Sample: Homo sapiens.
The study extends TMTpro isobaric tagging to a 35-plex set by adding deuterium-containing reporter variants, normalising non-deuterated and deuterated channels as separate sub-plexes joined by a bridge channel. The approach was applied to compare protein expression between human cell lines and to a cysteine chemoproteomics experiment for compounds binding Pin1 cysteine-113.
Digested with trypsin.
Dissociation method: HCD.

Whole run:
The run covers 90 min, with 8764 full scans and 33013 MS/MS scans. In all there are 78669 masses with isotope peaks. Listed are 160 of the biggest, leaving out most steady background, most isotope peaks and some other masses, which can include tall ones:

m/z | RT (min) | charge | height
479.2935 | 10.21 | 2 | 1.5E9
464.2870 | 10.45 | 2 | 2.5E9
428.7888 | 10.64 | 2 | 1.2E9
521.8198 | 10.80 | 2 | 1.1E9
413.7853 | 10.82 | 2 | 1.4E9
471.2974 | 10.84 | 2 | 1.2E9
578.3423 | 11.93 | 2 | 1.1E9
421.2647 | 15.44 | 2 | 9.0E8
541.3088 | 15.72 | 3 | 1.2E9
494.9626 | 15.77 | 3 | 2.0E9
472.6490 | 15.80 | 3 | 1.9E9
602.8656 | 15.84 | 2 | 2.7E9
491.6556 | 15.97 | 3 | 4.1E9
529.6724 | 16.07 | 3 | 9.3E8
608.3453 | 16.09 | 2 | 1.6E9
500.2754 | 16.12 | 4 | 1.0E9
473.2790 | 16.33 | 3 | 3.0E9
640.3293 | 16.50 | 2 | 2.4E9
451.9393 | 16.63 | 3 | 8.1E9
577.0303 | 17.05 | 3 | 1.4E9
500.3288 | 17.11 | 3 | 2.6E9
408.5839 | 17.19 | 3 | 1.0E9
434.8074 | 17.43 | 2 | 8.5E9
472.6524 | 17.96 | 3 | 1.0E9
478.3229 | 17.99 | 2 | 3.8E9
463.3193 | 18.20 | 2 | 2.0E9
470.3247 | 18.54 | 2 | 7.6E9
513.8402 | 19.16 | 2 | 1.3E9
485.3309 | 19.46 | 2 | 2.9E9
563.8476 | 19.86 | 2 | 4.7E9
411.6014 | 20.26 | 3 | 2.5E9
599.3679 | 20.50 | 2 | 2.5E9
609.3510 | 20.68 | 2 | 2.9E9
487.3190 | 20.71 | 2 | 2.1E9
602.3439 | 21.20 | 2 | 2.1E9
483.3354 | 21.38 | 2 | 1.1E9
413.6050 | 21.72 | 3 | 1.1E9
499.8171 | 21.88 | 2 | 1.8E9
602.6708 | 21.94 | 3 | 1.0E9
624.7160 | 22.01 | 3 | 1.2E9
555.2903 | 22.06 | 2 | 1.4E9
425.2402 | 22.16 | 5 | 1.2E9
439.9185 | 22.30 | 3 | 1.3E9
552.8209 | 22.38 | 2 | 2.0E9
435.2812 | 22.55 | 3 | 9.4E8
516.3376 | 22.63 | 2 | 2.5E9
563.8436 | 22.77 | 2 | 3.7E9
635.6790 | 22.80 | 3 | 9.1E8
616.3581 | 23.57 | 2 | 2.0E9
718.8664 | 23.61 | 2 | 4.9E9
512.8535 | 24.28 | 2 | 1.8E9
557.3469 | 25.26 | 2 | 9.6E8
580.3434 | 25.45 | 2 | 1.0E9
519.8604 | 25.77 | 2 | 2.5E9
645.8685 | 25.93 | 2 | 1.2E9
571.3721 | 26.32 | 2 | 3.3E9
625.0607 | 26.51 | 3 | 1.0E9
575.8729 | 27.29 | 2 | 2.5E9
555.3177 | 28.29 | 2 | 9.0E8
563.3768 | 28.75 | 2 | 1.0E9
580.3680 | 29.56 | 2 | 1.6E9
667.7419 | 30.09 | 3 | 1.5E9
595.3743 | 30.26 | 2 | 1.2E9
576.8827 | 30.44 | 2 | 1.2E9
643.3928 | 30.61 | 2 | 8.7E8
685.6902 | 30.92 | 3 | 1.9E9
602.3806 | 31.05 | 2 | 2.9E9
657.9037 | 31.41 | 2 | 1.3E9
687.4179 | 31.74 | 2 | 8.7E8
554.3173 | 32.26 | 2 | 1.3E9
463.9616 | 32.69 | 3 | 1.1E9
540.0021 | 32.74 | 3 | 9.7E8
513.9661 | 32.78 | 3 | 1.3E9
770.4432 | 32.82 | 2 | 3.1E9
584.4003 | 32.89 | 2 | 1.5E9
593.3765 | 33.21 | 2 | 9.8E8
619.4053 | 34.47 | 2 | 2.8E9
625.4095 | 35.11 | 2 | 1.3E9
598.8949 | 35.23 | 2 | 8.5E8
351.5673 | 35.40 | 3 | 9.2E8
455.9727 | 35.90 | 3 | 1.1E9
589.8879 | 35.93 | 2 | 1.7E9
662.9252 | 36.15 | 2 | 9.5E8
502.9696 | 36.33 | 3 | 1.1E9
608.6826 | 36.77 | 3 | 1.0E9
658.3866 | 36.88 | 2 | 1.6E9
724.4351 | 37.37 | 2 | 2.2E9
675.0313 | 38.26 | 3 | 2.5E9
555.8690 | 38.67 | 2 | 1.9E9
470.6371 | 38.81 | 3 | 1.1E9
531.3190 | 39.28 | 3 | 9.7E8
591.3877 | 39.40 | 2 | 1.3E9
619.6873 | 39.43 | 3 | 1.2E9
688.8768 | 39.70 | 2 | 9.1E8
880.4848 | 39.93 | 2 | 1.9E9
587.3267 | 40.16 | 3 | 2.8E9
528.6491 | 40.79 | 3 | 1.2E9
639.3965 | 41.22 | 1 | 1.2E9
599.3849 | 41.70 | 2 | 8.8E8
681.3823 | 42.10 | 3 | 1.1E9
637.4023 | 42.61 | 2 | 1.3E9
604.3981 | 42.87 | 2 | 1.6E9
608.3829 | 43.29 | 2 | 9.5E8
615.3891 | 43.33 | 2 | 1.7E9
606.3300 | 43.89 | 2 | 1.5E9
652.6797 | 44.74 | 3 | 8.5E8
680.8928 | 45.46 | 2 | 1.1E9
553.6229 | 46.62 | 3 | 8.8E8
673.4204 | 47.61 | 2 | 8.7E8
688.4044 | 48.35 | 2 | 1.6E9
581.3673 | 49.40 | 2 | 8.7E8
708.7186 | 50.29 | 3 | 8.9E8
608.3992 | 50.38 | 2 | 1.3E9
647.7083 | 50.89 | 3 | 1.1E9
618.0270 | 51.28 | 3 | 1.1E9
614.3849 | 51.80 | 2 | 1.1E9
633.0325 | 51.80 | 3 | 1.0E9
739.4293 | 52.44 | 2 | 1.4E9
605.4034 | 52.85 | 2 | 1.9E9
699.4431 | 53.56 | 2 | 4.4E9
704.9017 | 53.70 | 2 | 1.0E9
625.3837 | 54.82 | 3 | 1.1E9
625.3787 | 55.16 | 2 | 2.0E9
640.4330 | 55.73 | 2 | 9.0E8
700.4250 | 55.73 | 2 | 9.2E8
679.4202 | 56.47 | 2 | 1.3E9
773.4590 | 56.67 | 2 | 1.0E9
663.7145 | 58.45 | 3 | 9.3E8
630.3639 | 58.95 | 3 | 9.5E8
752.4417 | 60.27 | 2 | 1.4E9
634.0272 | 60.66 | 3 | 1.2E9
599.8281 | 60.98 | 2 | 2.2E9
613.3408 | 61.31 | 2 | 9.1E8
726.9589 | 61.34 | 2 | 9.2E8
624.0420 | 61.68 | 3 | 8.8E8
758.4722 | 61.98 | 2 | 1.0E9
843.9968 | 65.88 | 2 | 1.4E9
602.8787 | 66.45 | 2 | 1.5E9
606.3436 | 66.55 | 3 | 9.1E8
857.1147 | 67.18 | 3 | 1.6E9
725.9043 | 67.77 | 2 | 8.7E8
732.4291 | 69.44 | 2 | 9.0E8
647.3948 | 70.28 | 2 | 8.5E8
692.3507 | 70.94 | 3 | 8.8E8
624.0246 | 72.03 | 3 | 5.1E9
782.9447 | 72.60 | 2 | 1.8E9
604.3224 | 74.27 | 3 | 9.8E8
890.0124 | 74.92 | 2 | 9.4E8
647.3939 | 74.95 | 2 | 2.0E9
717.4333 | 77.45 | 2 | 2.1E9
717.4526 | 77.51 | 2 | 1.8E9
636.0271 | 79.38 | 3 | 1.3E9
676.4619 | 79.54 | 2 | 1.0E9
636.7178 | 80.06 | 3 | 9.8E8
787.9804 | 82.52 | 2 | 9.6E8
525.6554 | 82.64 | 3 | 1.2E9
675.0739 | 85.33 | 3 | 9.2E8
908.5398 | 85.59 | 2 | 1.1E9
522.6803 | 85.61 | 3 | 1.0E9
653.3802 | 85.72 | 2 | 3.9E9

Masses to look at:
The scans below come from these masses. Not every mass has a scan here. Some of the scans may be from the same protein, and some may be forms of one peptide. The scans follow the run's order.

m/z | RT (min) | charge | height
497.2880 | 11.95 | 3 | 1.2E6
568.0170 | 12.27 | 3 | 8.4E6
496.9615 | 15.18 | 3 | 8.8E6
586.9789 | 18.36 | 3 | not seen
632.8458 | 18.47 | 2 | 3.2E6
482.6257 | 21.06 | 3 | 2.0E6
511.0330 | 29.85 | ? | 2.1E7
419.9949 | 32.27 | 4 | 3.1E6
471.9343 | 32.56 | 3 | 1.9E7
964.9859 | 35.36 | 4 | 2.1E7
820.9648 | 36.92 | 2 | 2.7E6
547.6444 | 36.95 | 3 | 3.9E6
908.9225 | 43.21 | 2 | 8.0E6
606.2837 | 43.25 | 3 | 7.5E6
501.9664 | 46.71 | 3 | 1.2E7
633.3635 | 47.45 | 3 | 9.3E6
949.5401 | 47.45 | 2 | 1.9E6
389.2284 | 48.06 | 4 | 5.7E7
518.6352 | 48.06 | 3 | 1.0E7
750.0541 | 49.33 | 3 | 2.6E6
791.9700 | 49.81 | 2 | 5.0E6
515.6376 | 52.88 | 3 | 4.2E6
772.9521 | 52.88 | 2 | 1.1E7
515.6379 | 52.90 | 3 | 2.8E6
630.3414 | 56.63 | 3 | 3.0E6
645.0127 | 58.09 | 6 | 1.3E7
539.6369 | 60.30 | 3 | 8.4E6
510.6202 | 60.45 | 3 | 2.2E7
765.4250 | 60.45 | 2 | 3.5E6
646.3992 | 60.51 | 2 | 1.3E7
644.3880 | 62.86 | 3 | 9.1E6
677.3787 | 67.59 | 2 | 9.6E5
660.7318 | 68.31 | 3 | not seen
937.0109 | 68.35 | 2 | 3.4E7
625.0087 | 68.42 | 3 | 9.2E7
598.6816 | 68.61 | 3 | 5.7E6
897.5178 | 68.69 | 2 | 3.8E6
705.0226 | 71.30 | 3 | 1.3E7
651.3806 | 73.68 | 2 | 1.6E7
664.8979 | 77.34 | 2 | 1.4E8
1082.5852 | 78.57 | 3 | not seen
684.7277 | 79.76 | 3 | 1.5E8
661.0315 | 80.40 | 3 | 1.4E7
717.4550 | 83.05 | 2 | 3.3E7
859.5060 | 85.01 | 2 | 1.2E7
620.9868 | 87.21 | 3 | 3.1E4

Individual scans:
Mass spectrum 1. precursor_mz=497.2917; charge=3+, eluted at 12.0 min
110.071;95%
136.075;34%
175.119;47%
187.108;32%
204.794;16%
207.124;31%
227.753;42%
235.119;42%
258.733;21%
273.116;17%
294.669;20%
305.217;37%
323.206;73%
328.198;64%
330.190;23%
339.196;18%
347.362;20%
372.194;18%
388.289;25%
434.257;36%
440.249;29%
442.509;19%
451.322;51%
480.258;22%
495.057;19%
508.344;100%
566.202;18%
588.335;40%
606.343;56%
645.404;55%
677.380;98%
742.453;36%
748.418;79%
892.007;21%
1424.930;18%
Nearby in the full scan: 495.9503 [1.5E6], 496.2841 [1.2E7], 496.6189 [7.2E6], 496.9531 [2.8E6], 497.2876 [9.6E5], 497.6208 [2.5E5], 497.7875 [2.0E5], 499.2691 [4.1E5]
Best candidate: [TMTpro]-EATAAPHGK[TMTpro], secure
Protein: Ubiquitin carboxyl-terminal hydrolase 36 (USP36, Q9P275)
Fragment ions:
* 508.344 = y2
* 677.380 = b4
* 110.071 = imm H
* 748.418 = b5
* 323.206 = y3(2+)
* 606.343 = b3
* 645.404 = y3
* 451.322 = y1
* 235.119 = PH internal
* 588.335 = b3-H2O
* 305.217 = tag ion
* 742.453 = y4
* 434.257 = b1
* 207.124 = PH-CO internal

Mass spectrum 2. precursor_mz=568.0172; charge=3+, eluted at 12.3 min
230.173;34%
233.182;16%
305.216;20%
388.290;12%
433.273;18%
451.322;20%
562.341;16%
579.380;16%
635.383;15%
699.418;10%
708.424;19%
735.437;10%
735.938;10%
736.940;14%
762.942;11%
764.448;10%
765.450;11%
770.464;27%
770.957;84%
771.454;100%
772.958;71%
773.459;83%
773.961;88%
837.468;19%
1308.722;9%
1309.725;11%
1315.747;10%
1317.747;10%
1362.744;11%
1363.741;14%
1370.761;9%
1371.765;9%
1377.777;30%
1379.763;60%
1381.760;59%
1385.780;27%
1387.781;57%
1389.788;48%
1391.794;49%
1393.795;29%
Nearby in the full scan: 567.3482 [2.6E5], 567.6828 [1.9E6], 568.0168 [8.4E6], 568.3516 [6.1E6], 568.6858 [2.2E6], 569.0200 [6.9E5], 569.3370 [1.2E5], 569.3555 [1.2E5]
Best candidate: [TMTpro]-AK[TMTpro]EGEQK[TMTpro], favoured
Protein: Sodium-dependent phosphate transporter 1 (SLC20A1, Q8WUM9), if the peptide is right
Fragment ions:
* 451.322 = y1
* 305.216 = tag ion
* 708.424 = y3
* 579.380 = y2
* 562.341 = b5(2+)
* 765.450 = y4

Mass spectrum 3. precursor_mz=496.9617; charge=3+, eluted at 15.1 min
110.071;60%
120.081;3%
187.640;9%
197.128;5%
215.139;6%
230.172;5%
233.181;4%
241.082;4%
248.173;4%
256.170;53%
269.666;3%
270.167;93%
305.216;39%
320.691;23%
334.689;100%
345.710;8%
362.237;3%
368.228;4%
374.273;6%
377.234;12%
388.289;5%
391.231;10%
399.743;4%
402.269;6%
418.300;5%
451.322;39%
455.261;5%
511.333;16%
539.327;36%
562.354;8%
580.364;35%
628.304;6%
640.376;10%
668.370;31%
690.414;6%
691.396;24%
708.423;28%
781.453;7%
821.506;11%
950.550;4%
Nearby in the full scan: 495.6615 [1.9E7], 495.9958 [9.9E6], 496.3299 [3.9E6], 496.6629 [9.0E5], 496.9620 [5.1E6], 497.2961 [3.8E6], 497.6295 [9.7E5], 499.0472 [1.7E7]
Best candidate: [TMTpro]-PHEIQEK[TMTpro], secure
Protein: ADP-ribosylation factor 6 (ARF6, P62330)
Fragment ions:
* 334.689 = b3(2+)
* 270.167 = b2(2+)
* 110.071 = imm H
* 451.322 = y1
* 305.216 = tag ion
* 539.327 = b2
* 580.364 = y2
* 668.370 = b3
* 708.423 = y3
* 691.396 = y3-NH3
* 511.333 = a2
* 821.506 = y4
* 640.376 = a3
* 391.231 = b4(2+)
* 345.710 = y3-H2O(2+)
* 562.354 = y2-H2O
* 781.453 = b4
* 690.414 = y3-H2O
* 402.269 = b1
* 374.273 = a1
* 455.261 = b5(2+)
* 950.550 = y5

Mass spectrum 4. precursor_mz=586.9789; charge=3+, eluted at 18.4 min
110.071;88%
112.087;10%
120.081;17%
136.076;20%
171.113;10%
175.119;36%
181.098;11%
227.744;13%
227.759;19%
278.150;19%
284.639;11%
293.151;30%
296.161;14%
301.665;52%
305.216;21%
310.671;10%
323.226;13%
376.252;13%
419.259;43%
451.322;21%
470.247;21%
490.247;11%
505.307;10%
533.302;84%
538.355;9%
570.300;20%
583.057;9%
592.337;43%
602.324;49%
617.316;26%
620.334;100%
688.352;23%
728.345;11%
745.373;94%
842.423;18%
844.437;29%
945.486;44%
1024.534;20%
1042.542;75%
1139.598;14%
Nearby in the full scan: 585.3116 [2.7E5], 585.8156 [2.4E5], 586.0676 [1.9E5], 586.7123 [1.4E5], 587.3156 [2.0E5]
Best candidate: [TMTpro]-NNSPPTVGAFGHTR, secure
Protein: Ankyrin repeat and LEM domain-containing protein 2 (ANKLE2, Q86XL3)
Fragment ions:
* 620.334 = b3
* 745.373 = y7
* 110.071 = imm H
* 533.302 = b2
* 1042.542 = y10
* 602.324 = b3-H2O
* 945.486 = y9
* 592.337 = a3
* 419.259 = b1
* 175.119 = y1
* 844.437 = y8
* 617.316 = y5
* 688.352 = y6
* 305.216 = tag ion
* 470.247 = y4
* 1024.534 = y10-H2O
* 570.300 = y11(2+)
* 278.150 = PPT-H2O internal
* 120.081 = imm F
* 1139.598 = y11
* 296.161 = PPT internal
* 728.345 = y7-NH3
* 505.307 = a2
* 112.087 = imm R-NH3

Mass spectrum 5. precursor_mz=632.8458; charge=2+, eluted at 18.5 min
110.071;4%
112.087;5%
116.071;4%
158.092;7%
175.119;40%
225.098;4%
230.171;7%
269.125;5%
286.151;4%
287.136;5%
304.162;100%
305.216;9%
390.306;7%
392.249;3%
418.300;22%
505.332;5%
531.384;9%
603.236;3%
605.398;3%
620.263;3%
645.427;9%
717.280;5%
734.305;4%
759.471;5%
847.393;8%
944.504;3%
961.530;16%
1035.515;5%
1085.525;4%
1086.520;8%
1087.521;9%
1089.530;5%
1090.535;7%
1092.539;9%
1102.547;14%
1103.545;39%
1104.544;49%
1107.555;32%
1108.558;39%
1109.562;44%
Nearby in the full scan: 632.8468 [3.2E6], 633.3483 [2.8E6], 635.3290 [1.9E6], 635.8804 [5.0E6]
Best candidate: [TMTpro]-LLNNSDER, secure
Protein: AT-rich interactive domain-containing protein 4B (ARID4B, Q4LE39)
Fragment ions:
* 304.162 = y2
* 175.119 = y1
* 418.300 = b1
* 961.530 = b6
* 645.427 = b3
* 531.384 = b2
* 305.216 = tag ion
* 847.393 = y7
* 390.306 = a1
* 158.092 = y1-NH3
* 287.136 = y2-NH3
* 112.087 = imm R-NH3
* 759.471 = b4
* 717.280 = y6-NH3
* 734.305 = y6
* 286.151 = y2-H2O
* 944.504 = b6-NH3
* 603.236 = y5-NH3
* 620.263 = y5

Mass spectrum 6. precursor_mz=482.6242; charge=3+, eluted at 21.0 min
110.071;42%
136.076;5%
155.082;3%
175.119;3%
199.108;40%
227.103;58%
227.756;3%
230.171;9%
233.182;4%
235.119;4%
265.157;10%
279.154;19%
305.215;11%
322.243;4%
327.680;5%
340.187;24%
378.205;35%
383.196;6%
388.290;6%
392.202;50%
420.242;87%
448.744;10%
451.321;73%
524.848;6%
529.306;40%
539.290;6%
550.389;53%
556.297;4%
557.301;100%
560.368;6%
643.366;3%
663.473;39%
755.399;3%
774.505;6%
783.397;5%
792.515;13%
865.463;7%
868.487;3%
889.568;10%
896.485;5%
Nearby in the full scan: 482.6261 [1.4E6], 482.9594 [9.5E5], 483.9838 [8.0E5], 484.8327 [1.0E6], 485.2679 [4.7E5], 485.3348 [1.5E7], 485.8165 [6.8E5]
Best candidate: [TMTpro]-DHPELVK[TMTpro], secure
Protein: T-complex protein 1 subunit beta (CCT2, P78371)
Fragment ions:
* 557.301 = b2
* 420.242 = b1
* 451.321 = y1
* 227.103 = PE internal
* 550.389 = y2
* 392.202 = b4(2+)
* 110.071 = imm H
* 529.306 = a2
* 199.108 = PE-CO internal
* 663.473 = y3
* 340.187 = PEL internal
* 279.154 = b2(2+)
* 792.515 = y4
* 305.215 = tag ion
* 889.568 = y5
* 448.744 = b5(2+)
* 774.505 = y4-H2O
* 539.290 = b2-H2O
* 383.196 = b4-H2O(2+)
* 327.680 = b3(2+)
* 783.397 = b4
* 896.485 = b5
* 235.119 = HP internal
* 755.399 = a4
* 868.487 = a5

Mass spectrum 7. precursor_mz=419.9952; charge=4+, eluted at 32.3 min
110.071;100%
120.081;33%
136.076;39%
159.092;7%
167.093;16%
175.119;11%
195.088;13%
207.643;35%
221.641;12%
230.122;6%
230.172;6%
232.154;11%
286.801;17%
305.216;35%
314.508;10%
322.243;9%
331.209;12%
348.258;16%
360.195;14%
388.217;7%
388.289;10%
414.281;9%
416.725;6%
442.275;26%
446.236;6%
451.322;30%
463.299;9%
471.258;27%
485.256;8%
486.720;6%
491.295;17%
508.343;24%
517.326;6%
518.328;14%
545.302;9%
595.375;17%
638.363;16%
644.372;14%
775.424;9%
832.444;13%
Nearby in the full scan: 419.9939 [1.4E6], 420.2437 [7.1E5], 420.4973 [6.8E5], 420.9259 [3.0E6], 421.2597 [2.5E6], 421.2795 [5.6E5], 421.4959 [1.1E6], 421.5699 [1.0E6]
Best candidate: [TMTpro]-WFHGHLSGK[TMTpro], secure
Protein: Tyrosine-protein phosphatase non-receptor type 11 (PTPN11, Q06124)
Fragment ions:
* 110.071 = imm H
* 305.216 = tag ion
* 120.081 = imm F
* 451.322 = y1
* 508.343 = y2
* 595.375 = y3
* 491.295 = b1
* 167.093 = HG-CO internal
* 638.363 = b2
* 195.088 = HG internal
* 832.444 = b4
* 775.424 = b3
* 463.299 = a1
* 485.256 = b5(2+)
* 388.217 = b3(2+)
* 159.092 = imm W
* 416.725 = b4(2+)

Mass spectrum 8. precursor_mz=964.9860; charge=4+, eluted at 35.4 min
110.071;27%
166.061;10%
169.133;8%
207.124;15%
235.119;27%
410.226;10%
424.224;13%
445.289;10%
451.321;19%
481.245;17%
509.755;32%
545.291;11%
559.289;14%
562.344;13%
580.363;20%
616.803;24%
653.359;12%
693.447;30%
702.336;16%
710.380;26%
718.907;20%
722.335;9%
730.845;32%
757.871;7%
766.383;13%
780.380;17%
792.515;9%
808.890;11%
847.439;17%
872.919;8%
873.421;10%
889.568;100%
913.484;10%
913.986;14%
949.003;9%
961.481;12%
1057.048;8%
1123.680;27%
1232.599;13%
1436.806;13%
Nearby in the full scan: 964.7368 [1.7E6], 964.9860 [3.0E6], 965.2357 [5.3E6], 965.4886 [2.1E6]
Best candidate: no peptide assigned

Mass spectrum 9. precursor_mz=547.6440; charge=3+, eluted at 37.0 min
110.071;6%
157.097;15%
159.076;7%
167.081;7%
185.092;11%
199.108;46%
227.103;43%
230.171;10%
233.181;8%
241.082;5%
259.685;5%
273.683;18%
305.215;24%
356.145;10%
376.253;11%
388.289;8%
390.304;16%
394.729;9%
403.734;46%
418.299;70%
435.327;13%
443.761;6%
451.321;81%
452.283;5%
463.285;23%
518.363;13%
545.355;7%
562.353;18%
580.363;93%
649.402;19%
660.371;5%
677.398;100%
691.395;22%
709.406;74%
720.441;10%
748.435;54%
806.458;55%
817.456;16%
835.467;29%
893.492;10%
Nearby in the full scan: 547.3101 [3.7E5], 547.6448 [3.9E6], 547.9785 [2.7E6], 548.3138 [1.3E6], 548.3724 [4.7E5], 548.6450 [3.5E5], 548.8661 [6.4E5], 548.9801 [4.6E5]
Best candidate: [TMTpro]-LQMASPEEK[TMTpro], secure
Protein: PCI domain-containing protein 2 (PCID2, Q5JVF3)
Fragment ions:
* 677.398 = b3
* 580.363 = y2
* 451.321 = y1
* 709.406 = y3
* 418.299 = b1
* 806.458 = y4
* 748.435 = b4
* 199.108 = PE-CO internal
* 403.734 = y4(2+)
* 227.103 = PE internal
* 835.467 = b5
* 305.215 = tag ion
* 691.395 = y3-H2O
* 649.402 = a3
* 562.353 = y2-H2O
* 817.456 = b5-H2O
* 390.304 = a1
* 157.097 = SP-CO internal
* 518.363 = a2
* 185.092 = SP internal
* 893.492 = y5
* 356.145 = PEE internal
* 720.441 = a4
* 394.729 = y4-H2O(2+)
* 167.081 = SP-H2O internal
* 159.076 = AS internal
* 660.371 = b3-NH3

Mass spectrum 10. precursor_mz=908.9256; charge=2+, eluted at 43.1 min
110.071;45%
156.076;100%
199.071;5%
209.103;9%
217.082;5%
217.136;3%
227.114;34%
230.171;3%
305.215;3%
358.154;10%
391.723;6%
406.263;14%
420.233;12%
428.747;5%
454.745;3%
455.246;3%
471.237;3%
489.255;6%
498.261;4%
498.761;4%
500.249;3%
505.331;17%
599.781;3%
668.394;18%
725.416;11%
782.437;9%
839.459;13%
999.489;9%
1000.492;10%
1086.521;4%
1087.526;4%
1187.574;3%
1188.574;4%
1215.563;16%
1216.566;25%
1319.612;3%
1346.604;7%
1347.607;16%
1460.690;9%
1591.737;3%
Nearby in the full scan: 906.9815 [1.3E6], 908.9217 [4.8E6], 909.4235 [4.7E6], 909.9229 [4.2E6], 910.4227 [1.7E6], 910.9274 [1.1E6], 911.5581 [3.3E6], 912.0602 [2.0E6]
Best candidate: [TMTpro]-TVYGGGC[Carbamidomethyl]SEMLMAH, secure
Protein: T-complex protein 1 subunit beta (CCT2, P78371)
Fragment ions:
* 156.076 = y1
* 110.071 = imm H
* 227.114 = y2
* 668.394 = b3
* 505.331 = b2
* 1215.563 = b9
* 406.263 = b1
* 839.459 = b6
* 725.416 = b4
* 358.154 = y3
* 1000.492 = b7 13C
* 209.103 = y2-H2O
* 999.489 = b7
* 782.437 = b5
* 1346.604 = b10
* 217.082 = SE internal
* 199.071 = SE-H2O internal
* 1188.574 = a9 13C
* 1087.526 = b8 13C
* 1086.521 = b8
* 471.237 = y4
* 305.215 = tag ion
* 1187.574 = a9

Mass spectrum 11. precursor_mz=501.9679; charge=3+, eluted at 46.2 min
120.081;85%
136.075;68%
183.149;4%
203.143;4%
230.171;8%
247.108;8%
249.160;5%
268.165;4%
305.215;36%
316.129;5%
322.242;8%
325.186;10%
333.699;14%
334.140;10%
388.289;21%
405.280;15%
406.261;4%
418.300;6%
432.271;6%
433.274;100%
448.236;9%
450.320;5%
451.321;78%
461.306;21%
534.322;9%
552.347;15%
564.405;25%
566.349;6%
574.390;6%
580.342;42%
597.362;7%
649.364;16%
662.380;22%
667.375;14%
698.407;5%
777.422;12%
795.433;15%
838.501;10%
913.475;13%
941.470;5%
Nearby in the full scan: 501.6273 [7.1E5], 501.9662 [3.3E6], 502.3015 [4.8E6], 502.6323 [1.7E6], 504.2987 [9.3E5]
Best candidate: unidentified

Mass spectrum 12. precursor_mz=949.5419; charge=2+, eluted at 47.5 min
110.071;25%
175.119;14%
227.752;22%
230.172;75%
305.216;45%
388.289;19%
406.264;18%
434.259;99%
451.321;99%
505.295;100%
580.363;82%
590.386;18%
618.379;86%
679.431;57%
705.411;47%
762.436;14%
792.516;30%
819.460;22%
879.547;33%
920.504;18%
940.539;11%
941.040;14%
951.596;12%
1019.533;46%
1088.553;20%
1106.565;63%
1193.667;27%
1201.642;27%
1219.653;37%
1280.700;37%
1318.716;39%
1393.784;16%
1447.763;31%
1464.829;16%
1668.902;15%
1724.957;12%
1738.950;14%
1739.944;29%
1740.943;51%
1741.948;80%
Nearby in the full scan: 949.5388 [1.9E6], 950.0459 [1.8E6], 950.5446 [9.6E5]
Best candidate: [TMTpro]-EALSGGEASLVEK[TMTpro], secure
Protein: MAP7 domain-containing protein 2 (MAP7D2, Q96T17)
Fragment ions:
* 505.295 = b2
* 451.321 = y1
* 434.259 = b1
* 618.379 = b3
* 580.363 = y2
* 1106.565 = b9
* 679.431 = y3
* 705.411 = b4
* 1019.533 = b8
* 305.216 = tag ion
* 1318.716 = b11
* 1219.653 = b10
* 1280.700 = y10
* 879.547 = y5
* 1447.763 = b12
* 792.516 = y4
* 1193.667 = y9
* 1201.642 = b10-H2O
* 819.460 = b6
* 1088.553 = b9-H2O
* 590.386 = a3
* 406.264 = a1
* 1464.829 = y12
* 1393.784 = y11
* 941.040 = precursor-H2O(2+) 13C
* 762.436 = b5
* 940.539 = precursor-H2O(2+)

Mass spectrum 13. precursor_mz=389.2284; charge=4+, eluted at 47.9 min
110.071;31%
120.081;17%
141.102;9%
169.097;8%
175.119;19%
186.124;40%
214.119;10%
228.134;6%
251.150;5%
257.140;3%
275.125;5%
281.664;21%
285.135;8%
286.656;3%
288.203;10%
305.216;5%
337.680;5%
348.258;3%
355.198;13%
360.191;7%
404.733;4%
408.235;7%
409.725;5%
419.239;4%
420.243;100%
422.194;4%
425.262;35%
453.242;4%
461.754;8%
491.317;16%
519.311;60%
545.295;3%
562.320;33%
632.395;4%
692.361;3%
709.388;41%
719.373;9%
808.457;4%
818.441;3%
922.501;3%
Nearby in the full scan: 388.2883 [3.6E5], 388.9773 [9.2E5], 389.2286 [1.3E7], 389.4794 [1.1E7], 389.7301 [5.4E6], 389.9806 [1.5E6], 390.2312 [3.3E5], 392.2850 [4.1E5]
Best candidate: [TMTpro]-DVINVFHHLR, secure
Protein: Cyclin-L1 (CCNL1, Q9UK58)
Fragment ions:
* 420.243 = b1
* 519.311 = b2
* 709.388 = y5
* 186.124 = NV-CO internal
* 425.262 = y3
* 562.320 = y4
* 110.071 = imm H
* 281.664 = y4(2+)
* 175.119 = y1
* 120.081 = imm F
* 491.317 = a2
* 355.198 = y5(2+)
* 288.203 = y2
* 214.119 = NV internal
* 461.754 = y7(2+)
* 285.135 = FH internal
* 408.235 = y3-NH3
* 228.134 = IN internal
* 275.125 = HH internal
* 305.216 = tag ion
* 251.150 = HL internal
* 404.733 = y6(2+)
* 453.242 = y7-NH3(2+)
* 808.457 = y6
* 422.194 = FHH internal
* 632.395 = b3
* 257.140 = FH-CO internal
* 545.295 = y4-NH3
* 692.361 = y5-NH3
* 922.501 = y7

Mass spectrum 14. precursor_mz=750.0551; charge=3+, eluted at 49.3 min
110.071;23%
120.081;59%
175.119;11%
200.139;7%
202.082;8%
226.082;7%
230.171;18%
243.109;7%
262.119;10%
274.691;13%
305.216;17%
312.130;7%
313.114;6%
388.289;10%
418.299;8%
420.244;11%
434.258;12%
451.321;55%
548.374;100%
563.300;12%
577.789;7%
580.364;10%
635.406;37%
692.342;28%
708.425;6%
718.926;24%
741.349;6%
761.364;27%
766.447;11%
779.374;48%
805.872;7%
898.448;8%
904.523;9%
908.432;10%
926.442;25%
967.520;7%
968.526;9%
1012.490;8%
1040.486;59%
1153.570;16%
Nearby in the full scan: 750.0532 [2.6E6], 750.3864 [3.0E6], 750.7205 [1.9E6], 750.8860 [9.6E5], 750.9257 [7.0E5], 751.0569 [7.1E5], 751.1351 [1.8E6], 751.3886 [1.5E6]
Best candidate: [TMTpro]-EEESFNIQNSMSPK[TMTpro], secure
Protein: Chondroitin sulfate proteoglycan 5 (CSPG5, O95196)
Fragment ions:
* 548.374 = y2
* 1040.486 = b6
* 120.081 = imm F
* 451.321 = y1
* 779.374 = b4
* 635.406 = y3
* 692.342 = b3
* 761.364 = b4-H2O
* 926.442 = b5
* 305.216 = tag ion
* 1153.570 = b7
* 274.691 = y2(2+)
* 563.300 = b2
* 434.258 = b1
* 766.447 = y4
* 262.119 = FN internal
* 908.432 = b5-H2O
* 1012.490 = a6
* 898.448 = a5
* 202.082 = NS internal
* 243.109 = QN internal
* 967.520 = y6

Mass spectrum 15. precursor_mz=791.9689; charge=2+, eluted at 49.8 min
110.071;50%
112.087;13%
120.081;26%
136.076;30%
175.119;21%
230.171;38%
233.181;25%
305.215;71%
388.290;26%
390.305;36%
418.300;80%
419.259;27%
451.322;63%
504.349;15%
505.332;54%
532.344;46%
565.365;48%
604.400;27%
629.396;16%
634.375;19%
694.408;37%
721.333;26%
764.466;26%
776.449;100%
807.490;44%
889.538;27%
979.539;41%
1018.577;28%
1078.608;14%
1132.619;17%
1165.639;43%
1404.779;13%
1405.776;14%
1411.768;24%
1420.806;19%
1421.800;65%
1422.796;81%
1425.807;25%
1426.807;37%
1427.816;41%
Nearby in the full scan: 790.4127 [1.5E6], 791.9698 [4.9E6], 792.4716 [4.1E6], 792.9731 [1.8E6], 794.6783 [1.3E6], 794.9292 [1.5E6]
Best candidate: [TMTpro]-LSVGDIENK[TMTpro], secure
Protein: Sodium-dependent phosphate transporter 1 (SLC20A1, Q8WUM9)
Fragment ions:
* 776.449 = b5
* 418.300 = b1
* 305.215 = tag ion
* 451.322 = y1
* 505.332 = b2
* 565.365 = y2
* 807.490 = y4
* 1165.639 = y8
* 979.539 = y6
* 694.408 = y3
* 390.305 = a1
* 1018.577 = b7
* 889.538 = b6
* 604.400 = b3
* 1132.619 = b8
* 1078.608 = y7

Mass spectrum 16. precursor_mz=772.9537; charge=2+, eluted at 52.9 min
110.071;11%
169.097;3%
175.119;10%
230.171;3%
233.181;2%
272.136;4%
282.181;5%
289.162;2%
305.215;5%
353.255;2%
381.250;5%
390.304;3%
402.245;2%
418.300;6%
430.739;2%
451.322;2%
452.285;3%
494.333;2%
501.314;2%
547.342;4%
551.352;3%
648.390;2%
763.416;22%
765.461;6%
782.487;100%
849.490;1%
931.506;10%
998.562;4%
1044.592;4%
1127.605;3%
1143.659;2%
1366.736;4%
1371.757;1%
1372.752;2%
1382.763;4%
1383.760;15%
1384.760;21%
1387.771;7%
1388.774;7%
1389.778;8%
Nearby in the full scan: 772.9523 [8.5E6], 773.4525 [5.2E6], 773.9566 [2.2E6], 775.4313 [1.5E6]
Best candidate: [TMTpro]-LETDPAIVINR, secure
Protein: Phosphopantothenate--cysteine ligase (PPCS, Q9HAB8)
Fragment ions:
* 782.487 = y7
* 763.416 = b4
* 175.119 = y1
* 931.506 = b6
* 765.461 = y7-NH3
* 418.300 = b1
* 282.181 = PAI internal
* 305.215 = tag ion
* 381.250 = PAIV internal
* 272.136 = y2-NH3
* 1044.592 = b7
* 547.342 = b2
* 998.562 = y9
* 1127.605 = y10
* 390.304 = a1
* 169.097 = PA internal
* 501.314 = y4
* 289.162 = y2
* 402.245 = y3
* 1143.659 = b8
* 648.390 = b3
* 494.333 = PAIVI internal

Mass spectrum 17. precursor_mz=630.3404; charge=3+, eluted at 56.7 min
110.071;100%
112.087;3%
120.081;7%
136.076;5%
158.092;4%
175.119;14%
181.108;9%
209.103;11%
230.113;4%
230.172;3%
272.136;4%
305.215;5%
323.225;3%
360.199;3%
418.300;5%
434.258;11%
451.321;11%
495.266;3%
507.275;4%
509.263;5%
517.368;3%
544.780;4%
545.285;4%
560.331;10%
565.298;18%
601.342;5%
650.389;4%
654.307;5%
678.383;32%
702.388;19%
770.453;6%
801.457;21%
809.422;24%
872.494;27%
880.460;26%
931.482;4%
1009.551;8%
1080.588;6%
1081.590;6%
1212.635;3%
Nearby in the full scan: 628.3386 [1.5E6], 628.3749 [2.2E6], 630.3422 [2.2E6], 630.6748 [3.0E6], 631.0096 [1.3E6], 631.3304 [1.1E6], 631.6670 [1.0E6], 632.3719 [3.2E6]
Best candidate: [TMTpro]-EMLMAHAVTQLANR, secure
Protein: T-complex protein 1 subunit beta (CCT2, P78371)
Fragment ions:
* 110.071 = imm H
* 678.383 = b3
* 872.494 = y8
* 880.460 = b5
* 809.422 = b4
* 801.457 = y7
* 702.388 = y6
* 565.298 = b2
* 175.119 = y1
* 434.258 = b1
* 209.103 = AH internal
* 181.108 = AH-CO internal
* 1009.551 = y9
* 1081.590 = y10 13C
* 1080.588 = y10
* 305.215 = tag ion
* 509.263 = b6(2+)
* 601.342 = y5
* 272.136 = y2-NH3
* 650.389 = a3
* 545.285 = b7(2+) 13C
* 544.780 = b7(2+)
* 230.113 = TQ internal
* 158.092 = y1-NH3
* 112.087 = imm R-NH3
* 360.199 = y3

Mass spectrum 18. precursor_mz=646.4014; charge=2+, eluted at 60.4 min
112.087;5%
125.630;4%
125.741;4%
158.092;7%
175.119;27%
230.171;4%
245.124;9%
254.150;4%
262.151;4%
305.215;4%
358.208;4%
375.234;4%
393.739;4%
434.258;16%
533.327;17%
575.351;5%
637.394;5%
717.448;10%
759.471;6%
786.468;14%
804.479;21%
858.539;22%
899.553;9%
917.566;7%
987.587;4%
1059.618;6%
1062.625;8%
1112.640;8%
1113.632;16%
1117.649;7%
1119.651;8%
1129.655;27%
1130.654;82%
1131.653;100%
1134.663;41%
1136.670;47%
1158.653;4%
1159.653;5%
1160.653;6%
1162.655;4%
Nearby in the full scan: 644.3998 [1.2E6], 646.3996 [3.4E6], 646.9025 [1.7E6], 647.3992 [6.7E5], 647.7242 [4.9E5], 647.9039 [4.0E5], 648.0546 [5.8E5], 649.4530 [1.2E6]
Best candidate: [TMTpro]-EVIASIISR, secure
Protein: Transcription termination factor 1, mitochondrial (MTERF1, Q99551)
Fragment ions:
* 175.119 = y1
* 858.539 = y8
* 804.479 = b5
* 533.327 = b2
* 434.258 = b1
* 786.468 = b5-H2O
* 717.448 = b4
* 899.553 = b6-H2O
* 245.124 = y2-NH3
* 917.566 = b6
* 158.092 = y1-NH3
* 759.471 = y7
* 637.394 = precursor-H2O(2+)
* 112.087 = imm R-NH3
* 575.351 = y5
* 375.234 = y3
* 305.215 = tag ion
* 358.208 = y3-NH3
* 262.151 = y2

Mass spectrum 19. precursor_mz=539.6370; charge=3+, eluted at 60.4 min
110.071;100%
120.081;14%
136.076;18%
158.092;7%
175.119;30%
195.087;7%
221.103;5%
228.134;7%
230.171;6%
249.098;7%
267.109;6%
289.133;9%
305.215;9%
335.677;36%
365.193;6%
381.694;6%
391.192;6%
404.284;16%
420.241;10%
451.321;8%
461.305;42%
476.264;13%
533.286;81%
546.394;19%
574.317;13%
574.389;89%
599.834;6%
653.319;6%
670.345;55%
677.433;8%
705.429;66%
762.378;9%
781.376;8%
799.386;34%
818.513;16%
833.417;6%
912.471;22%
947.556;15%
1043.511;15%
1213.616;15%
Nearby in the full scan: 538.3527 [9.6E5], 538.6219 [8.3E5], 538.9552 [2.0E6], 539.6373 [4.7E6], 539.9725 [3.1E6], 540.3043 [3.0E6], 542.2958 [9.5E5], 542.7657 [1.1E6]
Best candidate: [TMTpro]-VGLMLEHGGLMR, secure
Protein: Coiled-coil domain-containing protein 85C (CCDC85C, A6NKD9)
Fragment ions:
* 110.071 = imm H
* 574.389 = b3
* 533.286 = y5
* 705.429 = b4
* 670.345 = y6
* 461.305 = b2
* 335.677 = y6(2+)
* 799.386 = y7
* 175.119 = y1
* 912.471 = y8
* 546.394 = a3
* 404.284 = b1
* 818.513 = b5
* 1213.616 = y11
* 947.556 = b6
* 1043.511 = y9
* 476.264 = y4
* 289.133 = y2-NH3
* 305.215 = tag ion
* 781.376 = y7-H2O
* 677.433 = a4
* 195.087 = HG internal
* 158.092 = y1-NH3
* 228.134 = GGL internal
* 249.098 = EH-H2O internal
* 267.109 = EH internal
* 365.193 = HGGL internal
* 391.192 = y7-H2O(2+)
* 599.834 = b9(2+)
* 653.319 = y6-NH3

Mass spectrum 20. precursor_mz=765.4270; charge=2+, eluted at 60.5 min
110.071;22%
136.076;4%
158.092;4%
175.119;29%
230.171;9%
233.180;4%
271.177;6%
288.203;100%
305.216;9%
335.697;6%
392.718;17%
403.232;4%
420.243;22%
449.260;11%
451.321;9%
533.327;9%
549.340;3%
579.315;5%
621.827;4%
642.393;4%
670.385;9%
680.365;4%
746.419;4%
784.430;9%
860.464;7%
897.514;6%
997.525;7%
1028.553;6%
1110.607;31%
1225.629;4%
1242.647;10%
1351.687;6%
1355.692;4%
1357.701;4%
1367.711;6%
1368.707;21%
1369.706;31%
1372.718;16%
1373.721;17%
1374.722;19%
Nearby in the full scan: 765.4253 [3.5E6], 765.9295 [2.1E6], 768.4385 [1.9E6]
Best candidate: [TMTpro]-DLHNLMVDLR, secure
Protein: Mitochondrial potassium channel (CCDC51, Q96ER9)
Fragment ions:
* 288.203 = y2
* 1110.607 = y9
* 175.119 = y1
* 110.071 = imm H
* 420.243 = b1
* 449.260 = b5(2+)
* 1242.647 = b8
* 670.385 = b3
* 784.430 = b4
* 533.327 = b2
* 305.216 = tag ion
* 997.525 = y8
* 860.464 = y7
* 897.514 = b5
* 271.177 = y2-NH3
* 1028.553 = b6
* 158.092 = y1-NH3
* 746.419 = y6
* 403.232 = y3
* 642.393 = a3
* 1225.629 = b8-NH3
* 621.827 = b8(2+)

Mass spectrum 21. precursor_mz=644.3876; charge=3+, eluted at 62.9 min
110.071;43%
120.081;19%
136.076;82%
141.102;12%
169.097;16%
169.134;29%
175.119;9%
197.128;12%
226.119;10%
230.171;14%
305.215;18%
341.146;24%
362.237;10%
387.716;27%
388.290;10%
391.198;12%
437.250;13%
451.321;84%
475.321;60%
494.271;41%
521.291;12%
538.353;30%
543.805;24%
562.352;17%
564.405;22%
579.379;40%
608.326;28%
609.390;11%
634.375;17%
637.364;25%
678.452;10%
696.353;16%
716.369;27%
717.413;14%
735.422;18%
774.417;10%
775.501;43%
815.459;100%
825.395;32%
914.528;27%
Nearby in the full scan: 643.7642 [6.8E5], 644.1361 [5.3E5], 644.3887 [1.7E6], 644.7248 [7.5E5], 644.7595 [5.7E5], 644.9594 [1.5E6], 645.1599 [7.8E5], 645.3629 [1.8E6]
Best candidate: [TMTpro]-GLPAGDVLEPVQK[TMTpro], secure
Protein: Polypeptide N-acetylgalactosaminyltransferase 1 (GALNT1, Q10472)
Fragment ions:
* 815.459 = b6
* 451.321 = y1
* 475.321 = b2
* 775.501 = y4
* 579.379 = y2
* 914.528 = b7
* 341.146 = PAGD internal
* 305.215 = tag ion
* 562.352 = y2-NH3
* 678.452 = y3
* 226.119 = PAG internal
* 362.237 = b1

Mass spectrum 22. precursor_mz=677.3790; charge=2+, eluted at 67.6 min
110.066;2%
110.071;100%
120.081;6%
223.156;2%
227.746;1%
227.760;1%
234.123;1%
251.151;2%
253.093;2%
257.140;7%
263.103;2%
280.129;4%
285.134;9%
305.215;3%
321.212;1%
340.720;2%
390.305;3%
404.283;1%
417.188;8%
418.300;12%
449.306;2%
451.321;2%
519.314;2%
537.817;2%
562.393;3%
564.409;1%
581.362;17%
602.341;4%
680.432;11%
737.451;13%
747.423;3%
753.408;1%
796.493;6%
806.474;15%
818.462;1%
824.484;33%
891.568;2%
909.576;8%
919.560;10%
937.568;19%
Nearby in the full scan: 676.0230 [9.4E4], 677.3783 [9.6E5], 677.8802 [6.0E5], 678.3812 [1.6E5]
Best candidate: [TMTpro]-LYVGSLHFN, secure
Protein: RNA-binding protein 39 (RBM39, Q14498) (or a close relative)
Fragment ions:
* 110.071 = imm H
* 824.484 = b5
* 937.568 = b6
* 581.362 = b2
* 806.474 = b5-H2O
* 737.451 = b4
* 418.300 = b1
* 680.432 = b3
* 919.560 = b6-H2O
* 285.134 = HF internal
* 909.576 = a6
* 417.188 = y3
* 257.140 = HF-CO internal
* 120.081 = imm F
* 796.493 = a5
* 280.129 = y2
* 602.341 = b8-H2O(2+)
* 390.305 = a1
* 305.215 = tag ion
* 537.817 = b7(2+)
* 263.103 = y2-NH3
* 223.156 = LH-CO internal
* 251.151 = LH internal

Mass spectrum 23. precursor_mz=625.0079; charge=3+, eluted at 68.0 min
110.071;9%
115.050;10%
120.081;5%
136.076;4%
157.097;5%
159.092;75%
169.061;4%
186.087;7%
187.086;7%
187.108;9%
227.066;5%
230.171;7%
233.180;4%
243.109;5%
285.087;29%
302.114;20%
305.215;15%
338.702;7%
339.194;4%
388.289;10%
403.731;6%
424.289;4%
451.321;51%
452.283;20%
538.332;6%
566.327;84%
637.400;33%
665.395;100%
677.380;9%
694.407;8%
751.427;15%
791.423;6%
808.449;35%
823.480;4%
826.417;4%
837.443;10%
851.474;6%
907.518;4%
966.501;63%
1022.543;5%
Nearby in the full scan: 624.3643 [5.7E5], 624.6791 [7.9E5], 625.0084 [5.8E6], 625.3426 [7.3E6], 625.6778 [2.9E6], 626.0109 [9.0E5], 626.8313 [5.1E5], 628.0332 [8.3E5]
Best candidate: [TMTpro]-FNVWDVGGQDK[TMTpro], secure
Protein: ADP-ribosylation factor 6 (ARF6, P62330)
Fragment ions:
* 665.395 = b3
* 566.327 = b2
* 159.092 = imm W
* 966.501 = b5
* 451.321 = y1
* 808.449 = y5
* 637.400 = a3
* 302.114 = WD internal
* 452.283 = b1
* 305.215 = tag ion
* 751.427 = y4
* 115.050 = GG internal
* 677.380 = y3-NH3
* 694.407 = y3
* 338.702 = y3-H2O(2+)
* 186.087 = GQ internal
* 851.474 = b4
* 538.332 = a2
* 791.423 = y5-NH3
* 1022.543 = y7
* 120.081 = imm F
* 157.097 = VG internal
* 243.109 = GGQ internal
* 424.289 = a1
* 907.518 = y6
* 823.480 = a4
* 339.194 = y3-NH3(2+)

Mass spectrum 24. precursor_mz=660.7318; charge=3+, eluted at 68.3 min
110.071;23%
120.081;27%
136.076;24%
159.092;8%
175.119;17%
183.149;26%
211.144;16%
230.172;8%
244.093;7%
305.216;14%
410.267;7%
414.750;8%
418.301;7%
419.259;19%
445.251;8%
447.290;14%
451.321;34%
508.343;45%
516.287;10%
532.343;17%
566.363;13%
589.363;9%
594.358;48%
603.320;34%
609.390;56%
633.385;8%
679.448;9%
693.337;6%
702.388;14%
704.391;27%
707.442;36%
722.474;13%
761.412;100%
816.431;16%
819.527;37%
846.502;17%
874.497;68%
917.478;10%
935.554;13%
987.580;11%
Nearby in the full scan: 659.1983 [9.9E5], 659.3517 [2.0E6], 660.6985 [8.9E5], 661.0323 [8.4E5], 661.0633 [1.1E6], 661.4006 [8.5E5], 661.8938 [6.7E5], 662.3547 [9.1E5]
Best candidate: [TMTpro]-NIGN[Deamidated]GIISSPLTGK[TMTpro], probable
Protein: Ubiquitin carboxyl-terminal hydrolase 36 (USP36, Q9P275)
Fragment ions:
* 761.412 = b5
* 874.497 = b6
* 609.390 = y3
* 508.343 = y2
* 819.527 = y5
* 451.321 = y1
* 704.391 = b4
* 183.149 = PL-CO internal
* 419.259 = b1
* 532.343 = b2
* 846.502 = a6
* 211.144 = PL internal
* 305.216 = tag ion
* 722.474 = y4
* 987.580 = b7
* 589.363 = b3
* 410.267 = y5(2+)

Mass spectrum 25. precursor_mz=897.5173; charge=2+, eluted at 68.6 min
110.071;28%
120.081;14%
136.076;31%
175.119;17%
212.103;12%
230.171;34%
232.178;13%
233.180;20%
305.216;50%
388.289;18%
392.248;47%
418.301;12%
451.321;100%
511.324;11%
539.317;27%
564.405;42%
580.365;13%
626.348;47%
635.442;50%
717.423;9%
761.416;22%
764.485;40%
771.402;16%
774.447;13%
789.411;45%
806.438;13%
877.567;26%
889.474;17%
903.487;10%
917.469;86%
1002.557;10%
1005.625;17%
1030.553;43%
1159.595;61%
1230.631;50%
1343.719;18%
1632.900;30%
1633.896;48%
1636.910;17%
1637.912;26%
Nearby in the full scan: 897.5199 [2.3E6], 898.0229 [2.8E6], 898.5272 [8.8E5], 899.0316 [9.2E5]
Best candidate: [TMTpro]-SFSYQLEALK[TMTpro], secure
Protein: Ubiquitin carboxyl-terminal hydrolase 36 (USP36, Q9P275)
Fragment ions:
* 451.321 = y1
* 917.469 = b5
* 1159.595 = b7
* 635.442 = y3
* 1230.631 = b8
* 305.216 = tag ion
* 392.248 = b1
* 626.348 = b3
* 789.411 = b4
* 1030.553 = b6
* 564.405 = y2
* 764.485 = y4
* 136.076 = imm Y
* 539.317 = b2
* 877.567 = y5
* 761.416 = a4
* 1343.719 = b9
* 1005.625 = y6
* 889.474 = a5
* 771.402 = b4-H2O
* 120.081 = imm F
* 511.324 = a2
* 1002.557 = a6

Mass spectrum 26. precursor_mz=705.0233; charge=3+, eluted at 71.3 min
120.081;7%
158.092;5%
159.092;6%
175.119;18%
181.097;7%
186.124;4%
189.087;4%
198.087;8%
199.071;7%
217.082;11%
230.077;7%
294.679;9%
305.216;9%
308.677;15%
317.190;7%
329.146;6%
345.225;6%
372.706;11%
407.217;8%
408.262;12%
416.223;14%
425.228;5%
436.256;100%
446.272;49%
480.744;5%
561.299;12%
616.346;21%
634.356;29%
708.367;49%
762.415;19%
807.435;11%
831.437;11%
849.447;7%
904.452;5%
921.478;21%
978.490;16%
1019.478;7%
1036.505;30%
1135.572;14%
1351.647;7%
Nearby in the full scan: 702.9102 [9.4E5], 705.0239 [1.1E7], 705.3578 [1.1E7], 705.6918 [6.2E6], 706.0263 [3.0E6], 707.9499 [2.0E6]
Best candidate: [TMTpro]-MPTQSEVDNVFDTGLR, secure
Protein: Autophagy-related protein 101 (ATG101, Q9BSB4)
Fragment ions:
* 436.256 = b1
* 708.367 = y6
* 446.272 = y4
* 1036.505 = y9
* 634.356 = b3
* 921.478 = y8
* 616.346 = b3-H2O
* 762.415 = b4
* 175.119 = y1
* 978.490 = b6
* 1135.572 = y10
* 561.299 = y5
* 408.262 = a1
* 217.082 = SE internal
* 807.435 = y7
* 831.437 = b5-H2O
* 305.216 = tag ion
* 120.081 = imm F
* 1019.478 = y9-NH3
* 849.447 = b5
* 1351.647 = y12
* 199.071 = SE-H2O internal
* 230.077 = DN internal
* 329.146 = VDN internal
* 345.225 = y3
* 158.092 = y1-NH3
* 904.452 = y8-NH3
* 189.087 = SE-CO internal

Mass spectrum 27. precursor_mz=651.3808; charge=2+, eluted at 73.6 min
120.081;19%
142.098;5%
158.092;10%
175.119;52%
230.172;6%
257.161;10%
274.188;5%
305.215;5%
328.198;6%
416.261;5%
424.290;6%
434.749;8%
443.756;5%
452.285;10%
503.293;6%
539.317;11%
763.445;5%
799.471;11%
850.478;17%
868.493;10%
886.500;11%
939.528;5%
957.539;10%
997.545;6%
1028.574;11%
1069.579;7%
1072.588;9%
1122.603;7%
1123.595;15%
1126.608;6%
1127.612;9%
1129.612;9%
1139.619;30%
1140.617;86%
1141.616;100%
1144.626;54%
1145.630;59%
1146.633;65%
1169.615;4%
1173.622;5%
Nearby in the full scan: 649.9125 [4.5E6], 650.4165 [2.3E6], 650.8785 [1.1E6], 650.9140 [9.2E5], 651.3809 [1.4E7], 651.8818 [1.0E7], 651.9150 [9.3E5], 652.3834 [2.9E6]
Best candidate: [TMTpro]-FSLFSAAVR, secure
Protein: Mitochondrial potassium channel (CCDC51, Q96ER9) (or a close relative)
Fragment ions:
* 175.119 = y1
* 120.081 = imm F
* 850.478 = y8
* 1028.574 = b7
* 799.471 = b4
* 539.317 = b2
* 886.500 = b5
* 957.539 = b6
* 452.285 = b1
* 868.493 = b5-H2O
* 257.161 = y2-NH3
* 158.092 = y1-NH3
* 424.290 = a1
* 328.198 = y3-NH3
* 503.293 = y5
* 305.215 = tag ion
* 416.261 = y4
* 763.445 = y7
* 939.528 = b6-H2O
* 274.188 = y2

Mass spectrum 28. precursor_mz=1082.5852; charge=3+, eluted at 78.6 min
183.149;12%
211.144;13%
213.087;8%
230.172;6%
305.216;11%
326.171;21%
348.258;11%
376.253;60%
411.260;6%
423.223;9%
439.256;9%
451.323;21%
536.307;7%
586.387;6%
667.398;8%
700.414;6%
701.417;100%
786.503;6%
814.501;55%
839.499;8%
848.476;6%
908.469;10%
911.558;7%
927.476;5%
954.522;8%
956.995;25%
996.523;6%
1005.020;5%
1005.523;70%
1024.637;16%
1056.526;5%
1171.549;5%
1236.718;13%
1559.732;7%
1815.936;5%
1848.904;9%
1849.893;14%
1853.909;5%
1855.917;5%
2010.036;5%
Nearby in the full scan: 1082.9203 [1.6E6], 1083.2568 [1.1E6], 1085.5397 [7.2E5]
Best candidate: [TMTpro]-APLDIPIPDPPPK[TMTpro]DDEMETDK[TMTpro], secure
Protein: Proteasome activator complex subunit 2 (PSME2, Q9UL46)
Fragment ions:
* 701.417 = b4
* 1005.523 = y12(2+)
* 376.253 = b1
* 814.501 = b5
* 956.995 = y11(2+)
* 326.171 = PLD internal
* 451.323 = y1
* 1024.637 = b7
* 211.144 = PL internal
* 1236.718 = b9
* 183.149 = PL-CO internal
* 305.216 = tag ion
* 348.258 = a1
* 908.469 = y10(2+)
* 423.223 = PIPD internal
* 439.256 = PLDI internal
* 839.499 = PPPK[TMTpro]D internal
* 667.398 = y3
* 213.087 = PD internal
* 954.522 = PPPK[TMTpro]DD internal
* 911.558 = b6
* 536.307 = PLDIP internal
* 586.387 = b3
* 996.523 = y12-H2O(2+)
* 786.503 = a5
* 2010.036 = y12
* 927.476 = y5
* 1056.526 = y6
* 1171.549 = y7
* 1815.936 = y10

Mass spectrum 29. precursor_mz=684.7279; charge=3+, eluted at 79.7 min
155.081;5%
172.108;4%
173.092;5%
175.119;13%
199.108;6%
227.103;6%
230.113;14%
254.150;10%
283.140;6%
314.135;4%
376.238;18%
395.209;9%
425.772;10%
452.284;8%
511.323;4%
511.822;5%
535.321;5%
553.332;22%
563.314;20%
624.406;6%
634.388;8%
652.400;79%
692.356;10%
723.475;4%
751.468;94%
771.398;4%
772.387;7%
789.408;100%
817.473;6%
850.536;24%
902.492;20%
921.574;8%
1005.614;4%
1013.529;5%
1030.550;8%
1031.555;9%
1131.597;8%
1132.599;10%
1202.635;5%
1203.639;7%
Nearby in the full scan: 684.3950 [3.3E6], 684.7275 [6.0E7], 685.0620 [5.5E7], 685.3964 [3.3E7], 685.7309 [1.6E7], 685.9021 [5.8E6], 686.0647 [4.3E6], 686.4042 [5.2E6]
Best candidate: [TMTpro]-FTVVVATQLPESTSLR, secure
Protein: NEDD8-activating enzyme E1 regulatory subunit (NAE1, Q13564)
Fragment ions:
* 789.408 = y7
* 751.468 = b4
* 652.400 = b3
* 850.536 = b5
* 553.332 = b2
* 563.314 = y5
* 902.492 = y8
* 230.113 = TQ internal
* 175.119 = y1
* 692.356 = y6
* 1132.599 = y10 13C
* 395.209 = y7(2+)
* 1031.555 = y9 13C
* 921.574 = b6
* 452.284 = b1
* 1131.597 = y10
* 634.388 = b3-H2O
* 1030.550 = y9
* 772.387 = y7-NH3
* 1203.639 = y11 13C
* 624.406 = a3
* 227.103 = PE internal
* 199.108 = PE-CO internal
* 173.092 = AT internal
* 1202.635 = y11
* 535.321 = b2-H2O
* 155.081 = AT-H2O internal
* 1013.529 = y9-NH3
* 771.398 = y7-H2O
* 723.475 = a4
* 314.135 = PES internal

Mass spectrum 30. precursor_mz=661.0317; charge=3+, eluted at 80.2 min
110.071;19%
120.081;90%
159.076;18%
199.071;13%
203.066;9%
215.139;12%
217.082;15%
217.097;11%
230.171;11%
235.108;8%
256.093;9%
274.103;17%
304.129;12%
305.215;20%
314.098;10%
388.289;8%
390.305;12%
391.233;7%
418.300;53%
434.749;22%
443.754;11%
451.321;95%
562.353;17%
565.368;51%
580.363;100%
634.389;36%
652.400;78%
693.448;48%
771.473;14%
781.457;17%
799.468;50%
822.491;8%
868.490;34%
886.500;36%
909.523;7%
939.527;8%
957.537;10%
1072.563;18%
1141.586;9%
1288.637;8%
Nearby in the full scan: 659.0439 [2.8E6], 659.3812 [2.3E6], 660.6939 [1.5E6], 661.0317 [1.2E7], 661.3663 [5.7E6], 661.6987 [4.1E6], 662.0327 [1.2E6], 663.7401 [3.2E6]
Best candidate: [TMTpro]-IFSFSADSELEK[TMTpro], secure
Protein: Arf-GAP with Rho-GAP domain, ANK repeat and PH domain-containing protein 1 (ARAP1, Q96P48)
Fragment ions:
* 580.363 = y2
* 451.321 = y1
* 120.081 = imm F
* 652.400 = b3
* 418.300 = b1
* 565.368 = b2
* 799.468 = b4
* 693.448 = y3
* 634.389 = b3-H2O
* 886.500 = b5
* 868.490 = b5-H2O
* 305.215 = tag ion
* 1072.563 = b7
* 159.076 = SA internal
* 274.103 = SAD internal
* 781.457 = b4-H2O
* 562.353 = y2-H2O
* 217.082 = SE internal
* 771.473 = a4
* 199.071 = SE-H2O internal
* 390.305 = a1
* 217.097 = FS-H2O internal
* 957.537 = b6
* 256.093 = SAD-H2O internal
* 1141.586 = b8-H2O
* 203.066 = DS internal
* 1288.637 = b9
* 822.491 = y4
* 235.108 = FS internal
* 939.527 = b6-H2O
* 909.523 = y5

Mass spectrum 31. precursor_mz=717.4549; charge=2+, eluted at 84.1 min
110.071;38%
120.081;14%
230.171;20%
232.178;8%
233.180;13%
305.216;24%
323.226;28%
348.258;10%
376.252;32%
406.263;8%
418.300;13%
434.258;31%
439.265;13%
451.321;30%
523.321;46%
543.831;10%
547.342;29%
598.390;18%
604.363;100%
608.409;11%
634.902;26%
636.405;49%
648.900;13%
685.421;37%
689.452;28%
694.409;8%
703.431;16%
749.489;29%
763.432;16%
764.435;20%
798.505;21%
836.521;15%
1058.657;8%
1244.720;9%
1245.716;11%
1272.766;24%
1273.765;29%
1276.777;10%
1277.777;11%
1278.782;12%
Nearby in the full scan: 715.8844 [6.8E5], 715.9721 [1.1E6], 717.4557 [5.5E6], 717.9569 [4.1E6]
Best candidate: [TMTpro]-AFIISFK[TMTpro], secure
Protein: Phosphopantothenate--cysteine ligase (PPCS, Q9HAB8)
Fragment ions:
* 636.405 = b3
* 523.321 = b2
* 685.421 = y3
* 376.252 = b1
* 451.321 = y1
* 749.489 = b4
* 305.216 = tag ion
* 798.505 = y4
* 598.390 = y2
* 836.521 = b5
* 120.081 = imm F
* 608.409 = a3
* 348.258 = a1
* 1058.657 = y6

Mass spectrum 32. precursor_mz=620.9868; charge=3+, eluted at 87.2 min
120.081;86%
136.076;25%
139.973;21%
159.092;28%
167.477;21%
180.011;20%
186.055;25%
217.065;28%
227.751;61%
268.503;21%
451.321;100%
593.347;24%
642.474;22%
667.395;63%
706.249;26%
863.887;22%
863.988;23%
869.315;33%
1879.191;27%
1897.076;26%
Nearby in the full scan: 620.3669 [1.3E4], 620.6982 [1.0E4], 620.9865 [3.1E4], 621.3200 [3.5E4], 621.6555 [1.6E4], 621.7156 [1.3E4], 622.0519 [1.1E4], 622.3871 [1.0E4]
Best candidate: not identified

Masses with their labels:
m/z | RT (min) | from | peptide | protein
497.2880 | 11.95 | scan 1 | [TMTpro]-EATAAPHGK[TMTpro] | USP36
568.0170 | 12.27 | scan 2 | [TMTpro]-AK[TMTpro]EGEQK[TMTpro] (uncertain) | SLC20A1, if the peptide is right
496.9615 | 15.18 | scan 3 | [TMTpro]-PHEIQEK[TMTpro] | ARF6
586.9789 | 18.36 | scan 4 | [TMTpro]-NNSPPTVGAFGHTR | ANKLE2
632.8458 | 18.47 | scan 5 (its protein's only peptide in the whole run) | [TMTpro]-LLNNSDER | ARID4B (rests on one peptide)
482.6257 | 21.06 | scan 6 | [TMTpro]-DHPELVK[TMTpro] | CCT2
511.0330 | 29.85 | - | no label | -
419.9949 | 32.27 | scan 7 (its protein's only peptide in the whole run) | [TMTpro]-WFHGHLSGK[TMTpro] | PTPN11 (rests on one peptide)
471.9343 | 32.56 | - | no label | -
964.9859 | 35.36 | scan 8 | no label | -
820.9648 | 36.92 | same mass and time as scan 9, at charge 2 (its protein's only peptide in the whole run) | [TMTpro]-LQMASPEEK[TMTpro] | PCID2 (rests on one peptide)
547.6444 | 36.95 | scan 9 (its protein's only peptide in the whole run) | [TMTpro]-LQMASPEEK[TMTpro] | PCID2 (rests on one peptide)
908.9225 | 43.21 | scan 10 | [TMTpro]-TVYGGGC[Carbamidomethyl]SEMLMAH | CCT2
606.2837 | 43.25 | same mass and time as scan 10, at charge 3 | [TMTpro]-TVYGGGC[Carbamidomethyl]SEMLMAH | CCT2
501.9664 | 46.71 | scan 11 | no label | -
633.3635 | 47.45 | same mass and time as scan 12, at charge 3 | [TMTpro]-EALSGGEASLVEK[TMTpro] | MAP7D2
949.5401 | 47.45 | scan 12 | [TMTpro]-EALSGGEASLVEK[TMTpro] | MAP7D2
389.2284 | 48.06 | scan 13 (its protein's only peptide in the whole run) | [TMTpro]-DVINVFHHLR | CCNL1 (rests on one peptide)
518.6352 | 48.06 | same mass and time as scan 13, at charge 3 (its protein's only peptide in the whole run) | [TMTpro]-DVINVFHHLR | CCNL1 (rests on one peptide)
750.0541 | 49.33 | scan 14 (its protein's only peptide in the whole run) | [TMTpro]-EEESFNIQNSMSPK[TMTpro] | CSPG5 (rests on one peptide)
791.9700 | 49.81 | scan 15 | [TMTpro]-LSVGDIENK[TMTpro] | SLC20A1
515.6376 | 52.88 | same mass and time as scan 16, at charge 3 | [TMTpro]-LETDPAIVINR | PPCS
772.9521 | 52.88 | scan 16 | [TMTpro]-LETDPAIVINR | PPCS
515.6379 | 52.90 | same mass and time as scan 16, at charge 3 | [TMTpro]-LETDPAIVINR | PPCS
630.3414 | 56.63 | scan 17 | [TMTpro]-EMLMAHAVTQLANR | CCT2
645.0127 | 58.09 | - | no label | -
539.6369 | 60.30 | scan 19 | [TMTpro]-VGLMLEHGGLMR | CCDC85C
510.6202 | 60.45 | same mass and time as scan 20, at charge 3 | [TMTpro]-DLHNLMVDLR | CCDC51
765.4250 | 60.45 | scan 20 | [TMTpro]-DLHNLMVDLR | CCDC51
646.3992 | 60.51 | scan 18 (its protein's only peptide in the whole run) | [TMTpro]-EVIASIISR | MTERF1 (rests on one peptide)
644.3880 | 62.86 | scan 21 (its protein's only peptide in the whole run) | [TMTpro]-GLPAGDVLEPVQK[TMTpro] | GALNT1 (rests on one peptide)
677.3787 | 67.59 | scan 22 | [TMTpro]-LYVGSLHFN | RBM39 (or a close relative)
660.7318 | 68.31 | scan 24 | [TMTpro]-NIGN[Deamidated]GIISSPLTGK[TMTpro] | USP36
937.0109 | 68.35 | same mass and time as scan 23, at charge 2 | [TMTpro]-FNVWDVGGQDK[TMTpro] | ARF6
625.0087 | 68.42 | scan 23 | [TMTpro]-FNVWDVGGQDK[TMTpro] | ARF6
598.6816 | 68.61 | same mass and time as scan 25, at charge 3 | [TMTpro]-SFSYQLEALK[TMTpro] | USP36
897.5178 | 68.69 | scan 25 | [TMTpro]-SFSYQLEALK[TMTpro] | USP36
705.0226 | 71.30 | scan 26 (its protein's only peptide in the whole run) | [TMTpro]-MPTQSEVDNVFDTGLR | ATG101 (rests on one peptide)
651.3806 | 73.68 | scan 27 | [TMTpro]-FSLFSAAVR | CCDC51 (or a close relative)
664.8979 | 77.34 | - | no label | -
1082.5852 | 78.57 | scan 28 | [TMTpro]-APLDIPIPDPPPK[TMTpro]DDEMETDK[TMTpro] | PSME2
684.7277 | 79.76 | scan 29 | [TMTpro]-FTVVVATQLPESTSLR | NAE1
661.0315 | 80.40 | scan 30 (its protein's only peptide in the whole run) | [TMTpro]-IFSFSADSELEK[TMTpro] | ARAP1 (rests on one peptide)
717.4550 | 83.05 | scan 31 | [TMTpro]-AFIISFK[TMTpro] | PPCS
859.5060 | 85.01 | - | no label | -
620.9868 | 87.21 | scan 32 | no label | -

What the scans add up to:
- Scans 1, 24 and 25: 3 peptides of Ubiquitin carboxyl-terminal hydrolase 36 (USP36, Q9P275). These scans cover residues 48-57, 456-469 and 835-843 of its 1123 residues.
- Scans 3 and 23: 2 peptides of ADP-ribosylation factor 6 (ARF6, P62330). These scans cover residues 59-69 and 132-138 of its 175 residues.
- Scans 6, 10 and 17: 3 peptides of T-complex protein 1 subunit beta (CCT2, P78371). These scans cover residues 336-342 and 406-427 of its 535 residues.
- Scans 16 and 31: 2 peptides of Phosphopantothenate--cysteine ligase (PPCS, Q9HAB8). These scans cover residues 225-242 of its 311 residues.
- Scans 20 and 27: 2 peptides of Mitochondrial potassium channel (CCDC51, Q96ER9). These scans cover residues 179-187 and 261-270 of its 411 residues. 1 of the peptides could also come from a close relative.